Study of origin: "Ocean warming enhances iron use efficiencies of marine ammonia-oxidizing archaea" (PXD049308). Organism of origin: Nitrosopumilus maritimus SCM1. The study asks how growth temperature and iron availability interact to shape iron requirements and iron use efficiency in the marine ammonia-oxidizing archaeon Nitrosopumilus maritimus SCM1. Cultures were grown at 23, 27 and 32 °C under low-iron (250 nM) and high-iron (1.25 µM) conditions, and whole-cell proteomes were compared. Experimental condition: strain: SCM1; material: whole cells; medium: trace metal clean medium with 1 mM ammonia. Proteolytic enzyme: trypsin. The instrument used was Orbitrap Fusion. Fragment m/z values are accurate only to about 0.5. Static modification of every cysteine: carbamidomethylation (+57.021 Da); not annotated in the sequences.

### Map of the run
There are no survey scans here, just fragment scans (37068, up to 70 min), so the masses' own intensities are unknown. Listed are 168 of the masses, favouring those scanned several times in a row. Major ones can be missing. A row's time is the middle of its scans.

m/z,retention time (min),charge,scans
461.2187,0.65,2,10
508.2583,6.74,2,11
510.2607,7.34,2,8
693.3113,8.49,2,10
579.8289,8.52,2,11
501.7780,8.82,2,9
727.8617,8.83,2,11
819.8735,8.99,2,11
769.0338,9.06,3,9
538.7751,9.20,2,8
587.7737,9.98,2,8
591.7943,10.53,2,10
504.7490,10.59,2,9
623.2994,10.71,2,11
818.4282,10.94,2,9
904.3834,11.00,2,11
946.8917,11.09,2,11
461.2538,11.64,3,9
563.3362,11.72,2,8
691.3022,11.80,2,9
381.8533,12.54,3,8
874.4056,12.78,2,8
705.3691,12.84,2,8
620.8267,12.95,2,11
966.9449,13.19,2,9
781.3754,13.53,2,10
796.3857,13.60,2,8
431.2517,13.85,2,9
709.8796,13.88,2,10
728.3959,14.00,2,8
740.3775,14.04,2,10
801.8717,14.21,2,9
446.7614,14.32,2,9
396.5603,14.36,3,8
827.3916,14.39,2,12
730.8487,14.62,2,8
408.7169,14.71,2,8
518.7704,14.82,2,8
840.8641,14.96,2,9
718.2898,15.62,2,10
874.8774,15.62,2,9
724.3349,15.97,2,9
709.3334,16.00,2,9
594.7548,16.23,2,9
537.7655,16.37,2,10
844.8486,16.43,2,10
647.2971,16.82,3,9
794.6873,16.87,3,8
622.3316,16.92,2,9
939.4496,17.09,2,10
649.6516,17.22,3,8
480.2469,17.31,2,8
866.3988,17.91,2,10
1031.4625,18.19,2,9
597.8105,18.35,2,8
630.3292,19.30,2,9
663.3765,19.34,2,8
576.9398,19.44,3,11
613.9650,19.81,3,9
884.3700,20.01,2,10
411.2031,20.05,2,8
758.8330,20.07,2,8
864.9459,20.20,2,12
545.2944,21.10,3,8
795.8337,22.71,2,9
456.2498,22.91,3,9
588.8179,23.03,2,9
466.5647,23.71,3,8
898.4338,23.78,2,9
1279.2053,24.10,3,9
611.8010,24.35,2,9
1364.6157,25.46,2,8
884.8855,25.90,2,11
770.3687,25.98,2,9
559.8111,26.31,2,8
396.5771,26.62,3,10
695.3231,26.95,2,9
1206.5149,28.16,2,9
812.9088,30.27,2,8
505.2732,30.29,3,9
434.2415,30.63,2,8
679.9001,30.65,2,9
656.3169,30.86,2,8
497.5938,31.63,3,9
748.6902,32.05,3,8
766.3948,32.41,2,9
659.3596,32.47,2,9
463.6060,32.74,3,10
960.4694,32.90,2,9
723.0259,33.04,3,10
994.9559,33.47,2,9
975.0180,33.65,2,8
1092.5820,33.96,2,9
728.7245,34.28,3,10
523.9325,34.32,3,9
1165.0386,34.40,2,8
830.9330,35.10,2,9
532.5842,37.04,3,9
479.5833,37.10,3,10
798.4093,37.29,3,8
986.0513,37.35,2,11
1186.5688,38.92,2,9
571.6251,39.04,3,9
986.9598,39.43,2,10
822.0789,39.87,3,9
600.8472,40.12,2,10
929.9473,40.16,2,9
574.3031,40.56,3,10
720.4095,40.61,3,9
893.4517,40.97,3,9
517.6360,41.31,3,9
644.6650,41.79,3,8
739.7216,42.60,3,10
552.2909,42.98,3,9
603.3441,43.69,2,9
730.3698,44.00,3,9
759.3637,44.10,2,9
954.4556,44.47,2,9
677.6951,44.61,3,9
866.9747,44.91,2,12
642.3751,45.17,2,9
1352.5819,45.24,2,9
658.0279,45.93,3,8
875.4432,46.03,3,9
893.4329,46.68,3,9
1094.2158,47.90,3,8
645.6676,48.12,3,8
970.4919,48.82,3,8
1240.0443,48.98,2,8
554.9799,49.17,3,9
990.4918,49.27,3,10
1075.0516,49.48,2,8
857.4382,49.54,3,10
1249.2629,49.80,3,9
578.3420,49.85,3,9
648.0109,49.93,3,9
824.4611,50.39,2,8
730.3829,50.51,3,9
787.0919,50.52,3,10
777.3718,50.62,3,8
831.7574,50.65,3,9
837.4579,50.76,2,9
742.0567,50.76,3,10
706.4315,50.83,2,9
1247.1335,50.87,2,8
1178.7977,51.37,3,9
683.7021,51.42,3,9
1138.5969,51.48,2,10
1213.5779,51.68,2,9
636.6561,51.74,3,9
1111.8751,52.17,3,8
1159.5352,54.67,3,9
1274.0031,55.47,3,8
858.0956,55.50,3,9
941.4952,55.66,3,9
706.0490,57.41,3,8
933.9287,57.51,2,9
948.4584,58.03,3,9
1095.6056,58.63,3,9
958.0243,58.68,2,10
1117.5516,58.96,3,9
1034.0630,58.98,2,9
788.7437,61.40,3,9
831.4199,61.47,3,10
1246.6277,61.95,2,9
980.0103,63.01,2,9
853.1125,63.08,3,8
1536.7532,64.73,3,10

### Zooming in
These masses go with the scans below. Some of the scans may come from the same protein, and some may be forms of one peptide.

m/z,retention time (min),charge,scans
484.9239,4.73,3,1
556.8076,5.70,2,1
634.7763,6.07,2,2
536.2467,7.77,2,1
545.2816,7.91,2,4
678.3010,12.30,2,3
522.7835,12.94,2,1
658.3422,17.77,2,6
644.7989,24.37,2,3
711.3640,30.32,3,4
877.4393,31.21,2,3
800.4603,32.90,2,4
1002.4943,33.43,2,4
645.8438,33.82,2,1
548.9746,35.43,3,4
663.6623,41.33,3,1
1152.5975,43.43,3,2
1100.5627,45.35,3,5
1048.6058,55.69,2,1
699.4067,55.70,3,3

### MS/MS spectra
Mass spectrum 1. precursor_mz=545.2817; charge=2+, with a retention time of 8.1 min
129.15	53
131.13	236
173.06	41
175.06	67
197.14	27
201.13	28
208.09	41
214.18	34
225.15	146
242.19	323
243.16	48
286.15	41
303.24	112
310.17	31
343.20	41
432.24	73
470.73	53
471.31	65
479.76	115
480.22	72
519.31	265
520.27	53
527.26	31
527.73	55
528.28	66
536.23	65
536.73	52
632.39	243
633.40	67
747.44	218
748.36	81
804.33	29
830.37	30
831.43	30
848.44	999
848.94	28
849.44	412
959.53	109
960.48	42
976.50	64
Matched peaks: {"175.06": "y1", "214.18": "a2", "225.15": "b2-NH3", "242.19": "b2", "286.15": "y2-NH3", "303.24": "y2", "343.20": "b3", "432.24": "y3", "479.76": "y8-H2O²⁺", "519.31": "y4", "520.27": "y4 isotope", "632.39": "y5", "633.40": "y5 isotope", "747.44": "y6", "748.36": "y6 isotope", "830.37": "y7-H2O", "831.43": "y7-NH3", "848.44": "y7", "959.53": "y8-NH3", "960.48": "y8-NH3 isotope", "976.50": "y8"}
Candidate peptides:
#1 LQTDLSEQR | almost certain, 99%
From: Uncharacterized protein (Nmar_0999, A9A3G3)

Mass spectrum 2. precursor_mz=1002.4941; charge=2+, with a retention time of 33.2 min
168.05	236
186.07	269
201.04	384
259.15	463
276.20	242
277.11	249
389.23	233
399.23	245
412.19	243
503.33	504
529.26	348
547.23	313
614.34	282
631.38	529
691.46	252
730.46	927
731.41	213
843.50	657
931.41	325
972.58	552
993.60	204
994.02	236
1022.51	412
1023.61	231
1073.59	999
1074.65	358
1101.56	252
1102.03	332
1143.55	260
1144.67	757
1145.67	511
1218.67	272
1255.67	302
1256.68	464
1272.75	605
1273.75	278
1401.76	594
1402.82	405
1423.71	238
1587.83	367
Matched peaks: {"201.04": "a2", "259.15": "y2-NH3", "276.20": "y2", "389.23": "y3 or a4", "399.23": "b4-H2O", "503.33": "y4", "614.34": "y5-NH3", "631.38": "y5", "730.46": "y6", "731.41": "y6 isotope", "843.50": "y7", "931.41": "b9", "972.58": "y8", "993.60": "p-H2O²⁺", "1073.59": "y9", "1074.65": "y9 isotope", "1143.55": "b11-H2O", "1144.67": "y10", "1145.67": "y10 isotope", "1255.67": "y11-NH3", "1256.68": "b12-H2O", "1272.75": "y11", "1273.75": "y11 isotope", "1401.76": "y12", "1402.82": "y12 isotope", "1587.83": "y14"}
Candidate peptides:
#1 LDSTGEEQATEIVQNIEK | almost certain, 99%
From: Uncharacterized protein (Nmar_0999, A9A3G3)

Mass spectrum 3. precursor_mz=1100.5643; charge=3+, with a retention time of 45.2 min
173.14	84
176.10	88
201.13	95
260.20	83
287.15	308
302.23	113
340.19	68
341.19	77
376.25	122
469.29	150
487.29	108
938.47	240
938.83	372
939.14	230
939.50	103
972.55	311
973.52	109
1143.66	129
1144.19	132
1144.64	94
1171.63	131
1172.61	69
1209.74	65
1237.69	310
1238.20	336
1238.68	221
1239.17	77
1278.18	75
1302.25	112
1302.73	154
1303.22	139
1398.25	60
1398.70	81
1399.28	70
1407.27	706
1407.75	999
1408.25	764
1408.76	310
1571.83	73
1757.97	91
Matched peaks: {"173.14": "a2", "201.13": "b2", "260.20": "y2", "302.23": "b3", "341.19": "b4-H2O", "469.29": "b5-H2O", "487.29": "b5", "938.83": "y27³⁺", "972.55": "y9", "973.52": "y9 isotope", "1143.66": "y22²⁺", "1171.63": "y11", "1172.61": "y11 isotope", "1237.69": "y24²⁺", "1302.25": "y25²⁺", "1398.25": "y27-H2O²⁺", "1407.27": "y27²⁺", "1571.83": "y15", "1757.97": "y17"}
Candidate peptides:
#1 SITGQPLEGMSTNLISVTEAVAKPDSSNPDLK | highly likely, 90%
From: Uncharacterized protein (Nmar_0999, A9A3G3)

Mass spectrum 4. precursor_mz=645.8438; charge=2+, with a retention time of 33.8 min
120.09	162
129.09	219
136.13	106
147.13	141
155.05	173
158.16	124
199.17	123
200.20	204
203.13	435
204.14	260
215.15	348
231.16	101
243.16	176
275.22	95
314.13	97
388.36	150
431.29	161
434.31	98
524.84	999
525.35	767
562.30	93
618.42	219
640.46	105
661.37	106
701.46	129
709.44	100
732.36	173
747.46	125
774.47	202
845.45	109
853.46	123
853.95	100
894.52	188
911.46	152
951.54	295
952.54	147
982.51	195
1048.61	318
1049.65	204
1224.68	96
Matched peaks: {"120.09": "imm F", "129.09": "y1-H2O", "147.13": "y1", "204.14": "y2", "215.15": "a2", "243.16": "b2", "388.36": "y4", "524.84": "y10²⁺", "618.42": "y6", "747.46": "y7", "894.52": "y8", "951.54": "y9", "952.54": "y9 isotope", "1048.61": "y10", "1049.65": "y10 isotope"}
Candidate peptides:
#1 LEPGFEMVAIGK | almost certain, 99%
From: Cob(I)alamin adenosyltransferase (Nmar_0078, A9A117)

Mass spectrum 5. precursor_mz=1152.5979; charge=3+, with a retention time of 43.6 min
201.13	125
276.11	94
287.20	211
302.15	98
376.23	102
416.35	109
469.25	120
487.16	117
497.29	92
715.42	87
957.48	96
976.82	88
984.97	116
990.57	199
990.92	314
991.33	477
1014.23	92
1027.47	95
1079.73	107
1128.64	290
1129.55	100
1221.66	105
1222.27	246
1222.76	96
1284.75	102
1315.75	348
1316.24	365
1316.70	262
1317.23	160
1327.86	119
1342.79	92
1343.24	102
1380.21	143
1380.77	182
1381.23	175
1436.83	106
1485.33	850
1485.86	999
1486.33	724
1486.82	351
Relative to scan 3, the neutral mass is about 156.10 Da heavier. The peaks in common include that scan's b2, b3 and b5. Shifted by that mass, divided by the ion's charge: scan 3's y2 to 416.35 (y3 here), y9 to 1128.64 (y10 here), y11 to 1327.86 (y12 here), y22²⁺ to 1221.66 (y23²⁺ here), y24²⁺ to 1315.75 (y25²⁺ here).
Matched peaks: {"201.13": "b2", "302.15": "b3", "416.35": "y3", "469.25": "b5-H2O", "487.16": "b5", "715.42": "b14²⁺", "957.48": "y18²⁺", "990.92": "y28³⁺", "1014.23": "y19²⁺", "1128.64": "y10", "1129.55": "y10 isotope", "1221.66": "y23²⁺", "1315.75": "y25²⁺", "1327.86": "y12", "1380.21": "y26²⁺", "1436.83": "y27²⁺", "1485.33": "y28²⁺"}
Candidate peptides:
#1 SITGQPLEGMSTNLISVTEAVAKPDSSNPDLKR | highly likely, 90%
From: Uncharacterized protein (Nmar_0999, A9A3G3)

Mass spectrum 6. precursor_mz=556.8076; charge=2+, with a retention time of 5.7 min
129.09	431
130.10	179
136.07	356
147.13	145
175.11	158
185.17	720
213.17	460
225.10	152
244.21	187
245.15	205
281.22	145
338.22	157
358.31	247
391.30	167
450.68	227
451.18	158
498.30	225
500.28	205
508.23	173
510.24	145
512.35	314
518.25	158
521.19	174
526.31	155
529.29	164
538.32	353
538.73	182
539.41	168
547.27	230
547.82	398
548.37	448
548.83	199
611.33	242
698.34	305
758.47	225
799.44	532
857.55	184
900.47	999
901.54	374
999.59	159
Matched peaks: {"175.11": "y1", "185.17": "a2", "213.17": "b2", "391.30": "y7-H2O²⁺", "450.68": "y8²⁺", "500.28": "y9²⁺", "512.35": "y4", "547.82": "p-H2O²⁺", "611.33": "y5", "698.34": "y6", "799.44": "y7", "900.47": "y8", "901.54": "y8 isotope", "999.59": "y9"}
Candidate peptides:
#1 IVTTSVEHAR | almost certain, 99%
From: Transcriptional regulator, ArsR family (Nmar_0785, A9A5H0)

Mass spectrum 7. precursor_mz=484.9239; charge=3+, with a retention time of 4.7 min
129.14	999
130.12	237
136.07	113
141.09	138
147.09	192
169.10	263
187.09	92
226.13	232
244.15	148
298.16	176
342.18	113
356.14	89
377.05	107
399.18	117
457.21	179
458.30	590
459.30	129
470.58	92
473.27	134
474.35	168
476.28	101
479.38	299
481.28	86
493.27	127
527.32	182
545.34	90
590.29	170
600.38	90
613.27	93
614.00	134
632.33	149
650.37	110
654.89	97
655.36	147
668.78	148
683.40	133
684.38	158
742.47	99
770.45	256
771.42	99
Matched peaks: {"342.18": "y6²⁺", "458.30": "y4", "459.30": "y4 isotope", "527.32": "b4", "683.40": "y6", "770.45": "b6", "771.42": "b6 isotope"}
Candidate peptides:
#1 QRIENEPKPGER | about even, 60%
From: Uncharacterized protein (Nmar_1460, A9A3U4), if the peptide is right

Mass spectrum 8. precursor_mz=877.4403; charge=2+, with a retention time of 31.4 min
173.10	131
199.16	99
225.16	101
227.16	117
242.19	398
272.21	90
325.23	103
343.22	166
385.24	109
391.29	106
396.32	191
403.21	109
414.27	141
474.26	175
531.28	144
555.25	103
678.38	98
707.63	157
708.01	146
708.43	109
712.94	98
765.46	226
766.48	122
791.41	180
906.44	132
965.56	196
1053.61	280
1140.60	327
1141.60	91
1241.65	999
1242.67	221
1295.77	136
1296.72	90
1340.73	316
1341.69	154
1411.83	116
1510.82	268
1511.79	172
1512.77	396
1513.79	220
Matched peaks: {"225.16": "b2-NH3", "242.19": "b2", "325.23": "b3-H2O", "343.22": "b3", "391.29": "y3", "396.32": "b4-H2O", "414.27": "b4", "791.41": "y7", "906.44": "y8", "1053.61": "y9", "1140.60": "y10", "1141.60": "y10 isotope", "1241.65": "y11", "1242.67": "y11 isotope", "1340.73": "y12", "1341.69": "y12 isotope", "1411.83": "y13", "1512.77": "y14", "1513.79": "y14 isotope"}
Candidate peptides:
#1 LQTAVTSFDGDEVMIK | almost certain, 99%
From: NADH:ubiquinone reductase (non-electrogenic) (Nmar_0008, A9A4Z9)

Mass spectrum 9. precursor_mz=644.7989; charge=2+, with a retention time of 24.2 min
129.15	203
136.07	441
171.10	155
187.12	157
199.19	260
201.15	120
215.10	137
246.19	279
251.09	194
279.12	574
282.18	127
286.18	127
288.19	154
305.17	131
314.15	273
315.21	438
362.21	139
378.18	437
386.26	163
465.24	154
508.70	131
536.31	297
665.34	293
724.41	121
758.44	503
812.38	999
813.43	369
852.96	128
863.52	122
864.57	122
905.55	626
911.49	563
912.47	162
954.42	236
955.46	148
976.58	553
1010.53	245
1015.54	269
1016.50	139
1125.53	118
Matched peaks: {"129.15": "y1-H2O", "187.12": "y2-NH3", "251.09": "a2", "279.12": "b2", "288.19": "y3-NH3", "305.17": "y3", "378.18": "b3", "465.24": "y4", "536.31": "y5", "665.34": "y6", "812.38": "y7", "813.43": "y7 isotope", "911.49": "y8", "912.47": "y8 isotope", "1010.53": "y9", "1125.53": "y10"}
Candidate peptides:
#1 YDVVFEACTGK | almost certain, 99%
From: Uncharacterized protein (Nmar_0999, A9A3G3)

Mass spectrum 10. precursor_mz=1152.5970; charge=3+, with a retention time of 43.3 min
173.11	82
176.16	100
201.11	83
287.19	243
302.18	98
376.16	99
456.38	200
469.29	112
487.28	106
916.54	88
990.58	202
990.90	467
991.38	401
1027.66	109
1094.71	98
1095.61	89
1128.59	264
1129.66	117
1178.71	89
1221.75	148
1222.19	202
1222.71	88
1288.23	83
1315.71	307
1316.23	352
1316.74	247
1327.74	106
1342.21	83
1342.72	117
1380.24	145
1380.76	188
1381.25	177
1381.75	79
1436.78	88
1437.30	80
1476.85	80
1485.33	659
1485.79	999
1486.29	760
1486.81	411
Same precursor as scan 5 and at about the same time. The peaks in common include that scan's y10, y12, y23²⁺, y25²⁺, y26²⁺, y27²⁺, y28²⁺ and y28³⁺.
Matched peaks: {"173.11": "a2", "201.11": "b2", "302.18": "b3", "469.29": "b5-H2O", "487.28": "b5", "916.54": "y8", "990.90": "y28³⁺", "1094.71": "b32³⁺", "1128.59": "y10", "1129.66": "y10 isotope", "1221.75": "y23²⁺", "1315.71": "y25²⁺", "1327.74": "y12", "1380.24": "y26²⁺", "1436.78": "y27²⁺", "1485.33": "y28²⁺"}
Candidate peptides:
#1 SITGQPLEGMSTNLISVTEAVAKPDSSNPDLKR | highly likely, 90%
From: Uncharacterized protein (Nmar_0999, A9A3G3)

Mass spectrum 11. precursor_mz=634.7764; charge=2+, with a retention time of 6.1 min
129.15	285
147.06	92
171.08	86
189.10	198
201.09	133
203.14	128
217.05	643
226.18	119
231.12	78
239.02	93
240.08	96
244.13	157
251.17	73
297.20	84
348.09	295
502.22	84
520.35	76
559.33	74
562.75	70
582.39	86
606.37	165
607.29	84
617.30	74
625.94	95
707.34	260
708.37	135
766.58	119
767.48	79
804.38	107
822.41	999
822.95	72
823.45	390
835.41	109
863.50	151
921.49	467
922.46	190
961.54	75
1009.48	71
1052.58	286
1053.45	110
Matched peaks: {"189.10": "a2", "217.05": "b2", "348.09": "b3", "502.22": "y4-NH3", "582.39": "y10-H2O²⁺", "606.37": "y5", "607.29": "y5 isotope", "625.94": "p-H2O²⁺", "707.34": "y6", "708.37": "y6 isotope", "804.38": "y7-H2O", "822.41": "y7", "921.49": "y8", "922.46": "y8 isotope", "1052.58": "y9", "1053.45": "y9 isotope"}
Candidate peptides:
#1 SEMVDTSQSER | almost certain, 99%
From: HTH marR-type domain-containing protein (Nmar_1797, A9A3Z3)

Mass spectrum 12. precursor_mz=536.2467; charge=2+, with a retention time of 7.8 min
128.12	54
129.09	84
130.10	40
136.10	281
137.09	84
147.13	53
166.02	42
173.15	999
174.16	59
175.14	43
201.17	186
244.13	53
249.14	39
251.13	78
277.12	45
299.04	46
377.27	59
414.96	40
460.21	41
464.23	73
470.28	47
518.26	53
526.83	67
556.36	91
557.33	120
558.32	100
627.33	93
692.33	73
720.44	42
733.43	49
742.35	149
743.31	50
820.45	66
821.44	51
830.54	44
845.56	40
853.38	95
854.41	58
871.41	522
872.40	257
Matched peaks: {"129.09": "y1-H2O", "136.10": "imm Y", "147.13": "y1", "173.15": "a2", "201.17": "b2", "377.27": "y3", "464.23": "y4", "627.33": "y5", "742.35": "y6", "743.31": "y6 isotope", "853.38": "y7-H2O", "871.41": "y7", "872.40": "y7 isotope"}
Candidate peptides:
#1 SIEDYSTEK | almost certain, 99%
From: tRNA pseudouridine synthase D TruD (Nmar_1198, A9A5T9)

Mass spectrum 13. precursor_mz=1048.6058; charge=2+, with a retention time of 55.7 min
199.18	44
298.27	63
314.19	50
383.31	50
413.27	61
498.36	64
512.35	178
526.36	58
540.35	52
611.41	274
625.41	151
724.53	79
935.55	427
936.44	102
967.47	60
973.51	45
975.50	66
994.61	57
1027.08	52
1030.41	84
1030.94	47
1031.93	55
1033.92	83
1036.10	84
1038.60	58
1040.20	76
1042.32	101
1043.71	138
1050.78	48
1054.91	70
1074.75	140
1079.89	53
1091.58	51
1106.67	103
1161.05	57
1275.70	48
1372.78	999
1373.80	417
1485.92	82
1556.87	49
Matched peaks: {"199.18": "b2", "298.27": "b3", "314.19": "y3-NH3", "383.31": "a4", "512.35": "a5", "540.35": "b5", "611.41": "b6", "724.53": "b7", "935.55": "y9", "936.44": "y9 isotope", "1275.70": "y12", "1372.78": "y13", "1373.80": "y13 isotope", "1485.92": "y14", "1556.87": "y15"}
Candidate peptides:
#1 VVVLEALPNILPGFSESLAK | highly likely, 90%
From: NADH:ubiquinone reductase (non-electrogenic) (Nmar_0008, A9A4Z9)

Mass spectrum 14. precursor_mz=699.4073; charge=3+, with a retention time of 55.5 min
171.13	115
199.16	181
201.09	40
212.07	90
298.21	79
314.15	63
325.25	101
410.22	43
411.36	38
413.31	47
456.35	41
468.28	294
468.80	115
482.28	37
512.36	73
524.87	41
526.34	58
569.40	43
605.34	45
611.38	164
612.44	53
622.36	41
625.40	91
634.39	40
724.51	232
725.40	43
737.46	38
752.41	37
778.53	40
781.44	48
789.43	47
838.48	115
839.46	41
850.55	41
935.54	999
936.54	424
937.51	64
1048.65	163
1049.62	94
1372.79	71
The same neutral mass as scan 13, in a different charge state and at about the same time. Recurring here: that scan's b2, b3, b6, b7 and y13.
Matched peaks: {"171.13": "a2", "199.16": "b2", "201.09": "y2-NH3", "298.21": "b3", "314.15": "y3-NH3", "468.28": "y9²⁺ or b9²⁺", "512.36": "a5", "611.38": "b6", "612.44": "b6 isotope", "634.39": "y6", "724.51": "b7", "725.40": "b7 isotope", "781.44": "y7", "838.48": "y8", "839.46": "y8 isotope", "935.54": "y9 or b9", "1048.65": "b10 or y10", "1372.79": "y13"}
Candidate peptides:
#1 VVVLEALPNILPGFSESLAK | almost certain, 99%
From: NADH:ubiquinone reductase (non-electrogenic) (Nmar_0008, A9A4Z9)

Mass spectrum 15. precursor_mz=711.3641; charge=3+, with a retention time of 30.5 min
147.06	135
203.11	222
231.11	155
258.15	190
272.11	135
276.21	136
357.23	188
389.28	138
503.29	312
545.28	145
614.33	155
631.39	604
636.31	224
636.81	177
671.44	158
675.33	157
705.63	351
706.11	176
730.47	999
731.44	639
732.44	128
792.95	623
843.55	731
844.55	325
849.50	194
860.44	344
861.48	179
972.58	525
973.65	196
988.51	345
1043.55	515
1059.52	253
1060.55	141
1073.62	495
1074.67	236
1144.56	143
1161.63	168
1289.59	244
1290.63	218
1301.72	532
Relative to scan 2, the neutral mass is about 128.10 Da heavier. Shared peaks include that scan's y2, y4, y5, y6, y7, y8, y9 and y10. Shifted by that mass: scan 2's b9 to 1059.52 (b10 here).
Matched peaks: {"147.06": "y1", "258.15": "y2-H2O", "276.21": "y2", "357.23": "b3", "389.28": "y3", "503.29": "y4", "545.28": "b5", "614.33": "y5-NH3", "631.39": "y5", "636.31": "b12-H2O²⁺", "705.63": "p-H2O³⁺", "730.47": "y6", "843.55": "y7", "844.55": "y7 isotope", "860.44": "b8", "861.48": "b8 isotope", "972.58": "y8", "973.65": "y8 isotope", "988.51": "b9", "1059.52": "b10", "1060.55": "b10 isotope", "1073.62": "y9", "1074.67": "y9 isotope", "1144.56": "y10", "1289.59": "b12", "1290.63": "b12 isotope"}
Candidate peptides:
#1 KLDSTGEEQATEIVQNIEK | almost certain, 99%
From: Uncharacterized protein (Nmar_0999, A9A3G3)

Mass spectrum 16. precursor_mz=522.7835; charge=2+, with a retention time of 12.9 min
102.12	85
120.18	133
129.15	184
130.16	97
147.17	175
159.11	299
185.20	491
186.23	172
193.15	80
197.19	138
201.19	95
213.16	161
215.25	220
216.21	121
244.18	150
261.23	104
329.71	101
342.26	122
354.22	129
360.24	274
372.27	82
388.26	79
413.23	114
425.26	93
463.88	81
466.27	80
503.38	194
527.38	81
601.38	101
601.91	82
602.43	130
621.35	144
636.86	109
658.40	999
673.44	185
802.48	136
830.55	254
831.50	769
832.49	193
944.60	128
Matched peaks: {"102.12": "a1", "129.15": "y1-H2O", "147.17": "y1", "215.25": "a2", "244.18": "y2-NH3", "261.23": "y2", "354.22": "b3-H2O", "372.27": "b3", "425.26": "b4-H2O", "503.38": "y4", "602.43": "y5", "673.44": "y6", "802.48": "y7"}
Candidate peptides:
#1 EIEAVIENK | almost certain, 99%
From: Uncharacterized protein (Nmar_1460, A9A3U4)

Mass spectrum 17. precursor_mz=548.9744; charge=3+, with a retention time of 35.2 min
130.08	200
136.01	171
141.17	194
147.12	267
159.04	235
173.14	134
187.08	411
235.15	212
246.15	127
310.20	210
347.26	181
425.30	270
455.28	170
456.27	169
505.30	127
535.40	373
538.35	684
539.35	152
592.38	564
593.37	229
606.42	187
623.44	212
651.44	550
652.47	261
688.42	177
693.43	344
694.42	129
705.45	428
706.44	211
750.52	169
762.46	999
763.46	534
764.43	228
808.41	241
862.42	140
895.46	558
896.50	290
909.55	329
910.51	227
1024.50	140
Matched peaks: {"130.08": "y1-NH3", "147.12": "y1", "246.15": "y2", "310.20": "b3", "347.26": "y3", "535.40": "y5", "538.35": "b5", "539.35": "b5 isotope", "606.42": "y6", "623.44": "a6", "651.44": "b6", "652.47": "b6 isotope", "693.43": "y7", "694.42": "y7 isotope", "750.52": "b7", "808.41": "y8", "895.46": "y9", "896.50": "y9 isotope"}
Candidate peptides:
#1 IPVIDIVSDSASTTVK | almost certain, 99%
From: Uncharacterized protein (Nmar_0999, A9A3G3)

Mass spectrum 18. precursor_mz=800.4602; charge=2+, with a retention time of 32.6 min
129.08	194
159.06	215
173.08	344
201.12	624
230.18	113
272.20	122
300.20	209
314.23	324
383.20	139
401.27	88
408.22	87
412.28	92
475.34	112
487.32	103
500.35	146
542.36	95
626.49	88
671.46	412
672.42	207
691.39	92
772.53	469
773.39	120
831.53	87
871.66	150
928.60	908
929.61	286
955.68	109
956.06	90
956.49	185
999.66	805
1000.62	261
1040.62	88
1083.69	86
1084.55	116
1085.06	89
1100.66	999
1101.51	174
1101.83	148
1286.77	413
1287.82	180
Matched peaks: {"129.08": "y1-H2O", "159.06": "imm W", "173.08": "a2", "201.12": "b2", "314.23": "b3", "475.34": "y4", "500.35": "b4", "671.46": "y6", "672.42": "b6", "772.53": "y7", "773.39": "y7 isotope", "871.66": "y8", "928.60": "y9", "929.61": "b9", "999.66": "y10", "1000.62": "y10 isotope", "1083.69": "y11-NH3", "1100.66": "y11", "1101.51": "y11 isotope", "1286.77": "y12", "1287.82": "y12 isotope"}
Candidate peptides:
#1 TVIWTAGVTPVNTIK | almost certain, 99%
From: NADH:ubiquinone reductase (non-electrogenic) (Nmar_0008, A9A4Z9)

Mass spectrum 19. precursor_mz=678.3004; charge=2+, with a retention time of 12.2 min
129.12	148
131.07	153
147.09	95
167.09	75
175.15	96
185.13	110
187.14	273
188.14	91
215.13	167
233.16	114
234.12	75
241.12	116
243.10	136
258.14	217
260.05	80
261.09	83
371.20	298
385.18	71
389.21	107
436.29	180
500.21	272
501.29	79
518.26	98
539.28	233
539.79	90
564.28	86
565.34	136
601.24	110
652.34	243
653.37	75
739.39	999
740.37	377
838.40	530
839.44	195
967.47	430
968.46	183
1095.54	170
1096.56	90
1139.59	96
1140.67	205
Matched peaks: {"175.15": "y1", "233.16": "a2", "243.10": "b2-H2O", "261.09": "b2", "371.20": "b3-H2O", "389.21": "b3", "436.29": "y4", "500.21": "b4-H2O", "518.26": "b4", "539.28": "y10-H2O²⁺", "565.34": "y5", "652.34": "y6", "653.37": "y6 isotope", "739.39": "y7", "740.37": "y7 isotope", "838.40": "y8", "839.44": "y8 isotope", "967.47": "y9", "968.46": "y9 isotope", "1095.54": "y10", "1096.56": "y10 isotope"}
Candidate peptides:
#1 EMQEVSSEGGFR | almost certain, 99%
From: tRNA pseudouridine synthase D TruD (Nmar_1198, A9A5T9)

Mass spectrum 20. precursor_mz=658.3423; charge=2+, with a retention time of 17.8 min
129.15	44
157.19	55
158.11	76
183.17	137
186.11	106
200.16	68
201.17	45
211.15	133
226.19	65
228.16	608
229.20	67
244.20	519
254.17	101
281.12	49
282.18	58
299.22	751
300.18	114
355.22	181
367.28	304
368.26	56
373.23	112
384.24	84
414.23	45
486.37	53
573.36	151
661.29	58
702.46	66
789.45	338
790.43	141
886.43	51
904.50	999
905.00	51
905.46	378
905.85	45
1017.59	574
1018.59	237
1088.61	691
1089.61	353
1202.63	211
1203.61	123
Matched peaks: {"129.15": "y1-H2O", "200.16": "a2", "211.15": "b2-NH3", "226.19": "y2-H2O", "228.16": "b2", "244.20": "y2", "281.12": "b3-H2O", "282.18": "b3-NH3", "299.22": "b3", "355.22": "y3-H2O", "373.23": "y3", "384.24": "a4", "486.37": "y4", "573.36": "y5", "702.46": "y6", "789.45": "y7", "790.43": "y7 isotope", "886.43": "y8-H2O", "904.50": "y8", "1017.59": "y9", "1018.59": "y9 isotope", "1088.61": "y10", "1089.61": "y10 isotope", "1202.63": "y11", "1203.61": "y11 isotope"}
Candidate peptides:
#1 INALDSESIEPK | almost certain, 99%
From: Uncharacterized protein (Nmar_0999, A9A3G3)

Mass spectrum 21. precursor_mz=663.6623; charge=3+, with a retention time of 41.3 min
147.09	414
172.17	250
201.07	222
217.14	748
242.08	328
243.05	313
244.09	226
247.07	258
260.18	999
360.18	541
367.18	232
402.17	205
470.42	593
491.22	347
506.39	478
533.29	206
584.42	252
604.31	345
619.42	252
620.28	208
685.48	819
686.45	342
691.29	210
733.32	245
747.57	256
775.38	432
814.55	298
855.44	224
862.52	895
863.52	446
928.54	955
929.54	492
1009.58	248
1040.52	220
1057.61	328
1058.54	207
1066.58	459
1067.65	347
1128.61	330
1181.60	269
Matched peaks: {"147.09": "y1", "217.14": "a2", "260.18": "y2", "360.18": "b3", "367.18": "b6²⁺", "470.42": "y4", "491.22": "b4", "584.42": "y5", "604.31": "b5", "685.48": "y6", "686.45": "y6 isotope", "733.32": "b6", "814.55": "y7", "928.54": "y8", "1040.52": "y9-NH3", "1057.61": "y9", "1058.54": "y9 isotope", "1128.61": "y10"}
Candidate peptides:
#1 MIDMLEQAENETNPILK | almost certain, 99%
From: NADH:ubiquinone reductase (non-electrogenic) (Nmar_0008, A9A4Z9)

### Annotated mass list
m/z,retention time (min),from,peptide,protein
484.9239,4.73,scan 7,QRIENEPKPGER (uncertain),"Uncharacterized protein (A9A3U4), if the peptide is right"
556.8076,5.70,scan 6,IVTTSVEHAR,"Transcriptional regulator, ArsR family (A9A5H0)"
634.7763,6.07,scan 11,SEMVDTSQSER,HTH marR-type domain-containing protein (A9A3Z3)
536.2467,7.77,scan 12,SIEDYSTEK,tRNA pseudouridine synthase D TruD (A9A5T9)
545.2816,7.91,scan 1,LQTDLSEQR,Uncharacterized protein (A9A3G3)
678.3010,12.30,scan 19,EMQEVSSEGGFR,tRNA pseudouridine synthase D TruD (A9A5T9)
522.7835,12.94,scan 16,EIEAVIENK,Uncharacterized protein (A9A3U4)
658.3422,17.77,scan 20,INALDSESIEPK,Uncharacterized protein (A9A3G3)
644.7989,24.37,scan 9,YDVVFEACTGK,Uncharacterized protein (A9A3G3)
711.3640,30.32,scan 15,KLDSTGEEQATEIVQNIEK,Uncharacterized protein (A9A3G3)
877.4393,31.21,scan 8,LQTAVTSFDGDEVMIK,NADH:ubiquinone reductase (non-electrogenic) (A9A4Z9)
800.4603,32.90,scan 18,TVIWTAGVTPVNTIK,NADH:ubiquinone reductase (non-electrogenic) (A9A4Z9)
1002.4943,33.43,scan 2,LDSTGEEQATEIVQNIEK,Uncharacterized protein (A9A3G3)
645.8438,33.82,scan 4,LEPGFEMVAIGK,Cob(I)alamin adenosyltransferase (A9A117)
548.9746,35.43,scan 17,IPVIDIVSDSASTTVK,Uncharacterized protein (A9A3G3)
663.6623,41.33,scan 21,MIDMLEQAENETNPILK,NADH:ubiquinone reductase (non-electrogenic) (A9A4Z9)
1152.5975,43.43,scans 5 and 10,SITGQPLEGMSTNLISVTEAVAKPDSSNPDLKR,Uncharacterized protein (A9A3G3)
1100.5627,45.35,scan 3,SITGQPLEGMSTNLISVTEAVAKPDSSNPDLK,Uncharacterized protein (A9A3G3)
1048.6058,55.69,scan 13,VVVLEALPNILPGFSESLAK,NADH:ubiquinone reductase (non-electrogenic) (A9A4Z9)
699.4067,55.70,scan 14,VVVLEALPNILPGFSESLAK,NADH:ubiquinone reductase (non-electrogenic) (A9A4Z9)

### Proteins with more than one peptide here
- Scans 1, 2, 3, 5, 9, 10, 15, 17 and 20: 8 peptides of Uncharacterized protein (Nmar_0999, A9A3G3). These scans cover residues 236-279, 284-299, 316-327, 348-356 and 366-384 of its 403 residues.
- Scans 8, 13, 14, 18 and 21: 4 peptides of NADH:ubiquinone reductase (non-electrogenic) (Nmar_0008, A9A4Z9). These scans cover residues 146-162, 205-224, 239-254 and 275-289 of its 451 residues.
- Scans 12 and 19: 2 peptides of tRNA pseudouridine synthase D TruD (Nmar_1198, A9A5T9). These scans cover residues 103-111 and 343-354 of its 398 residues.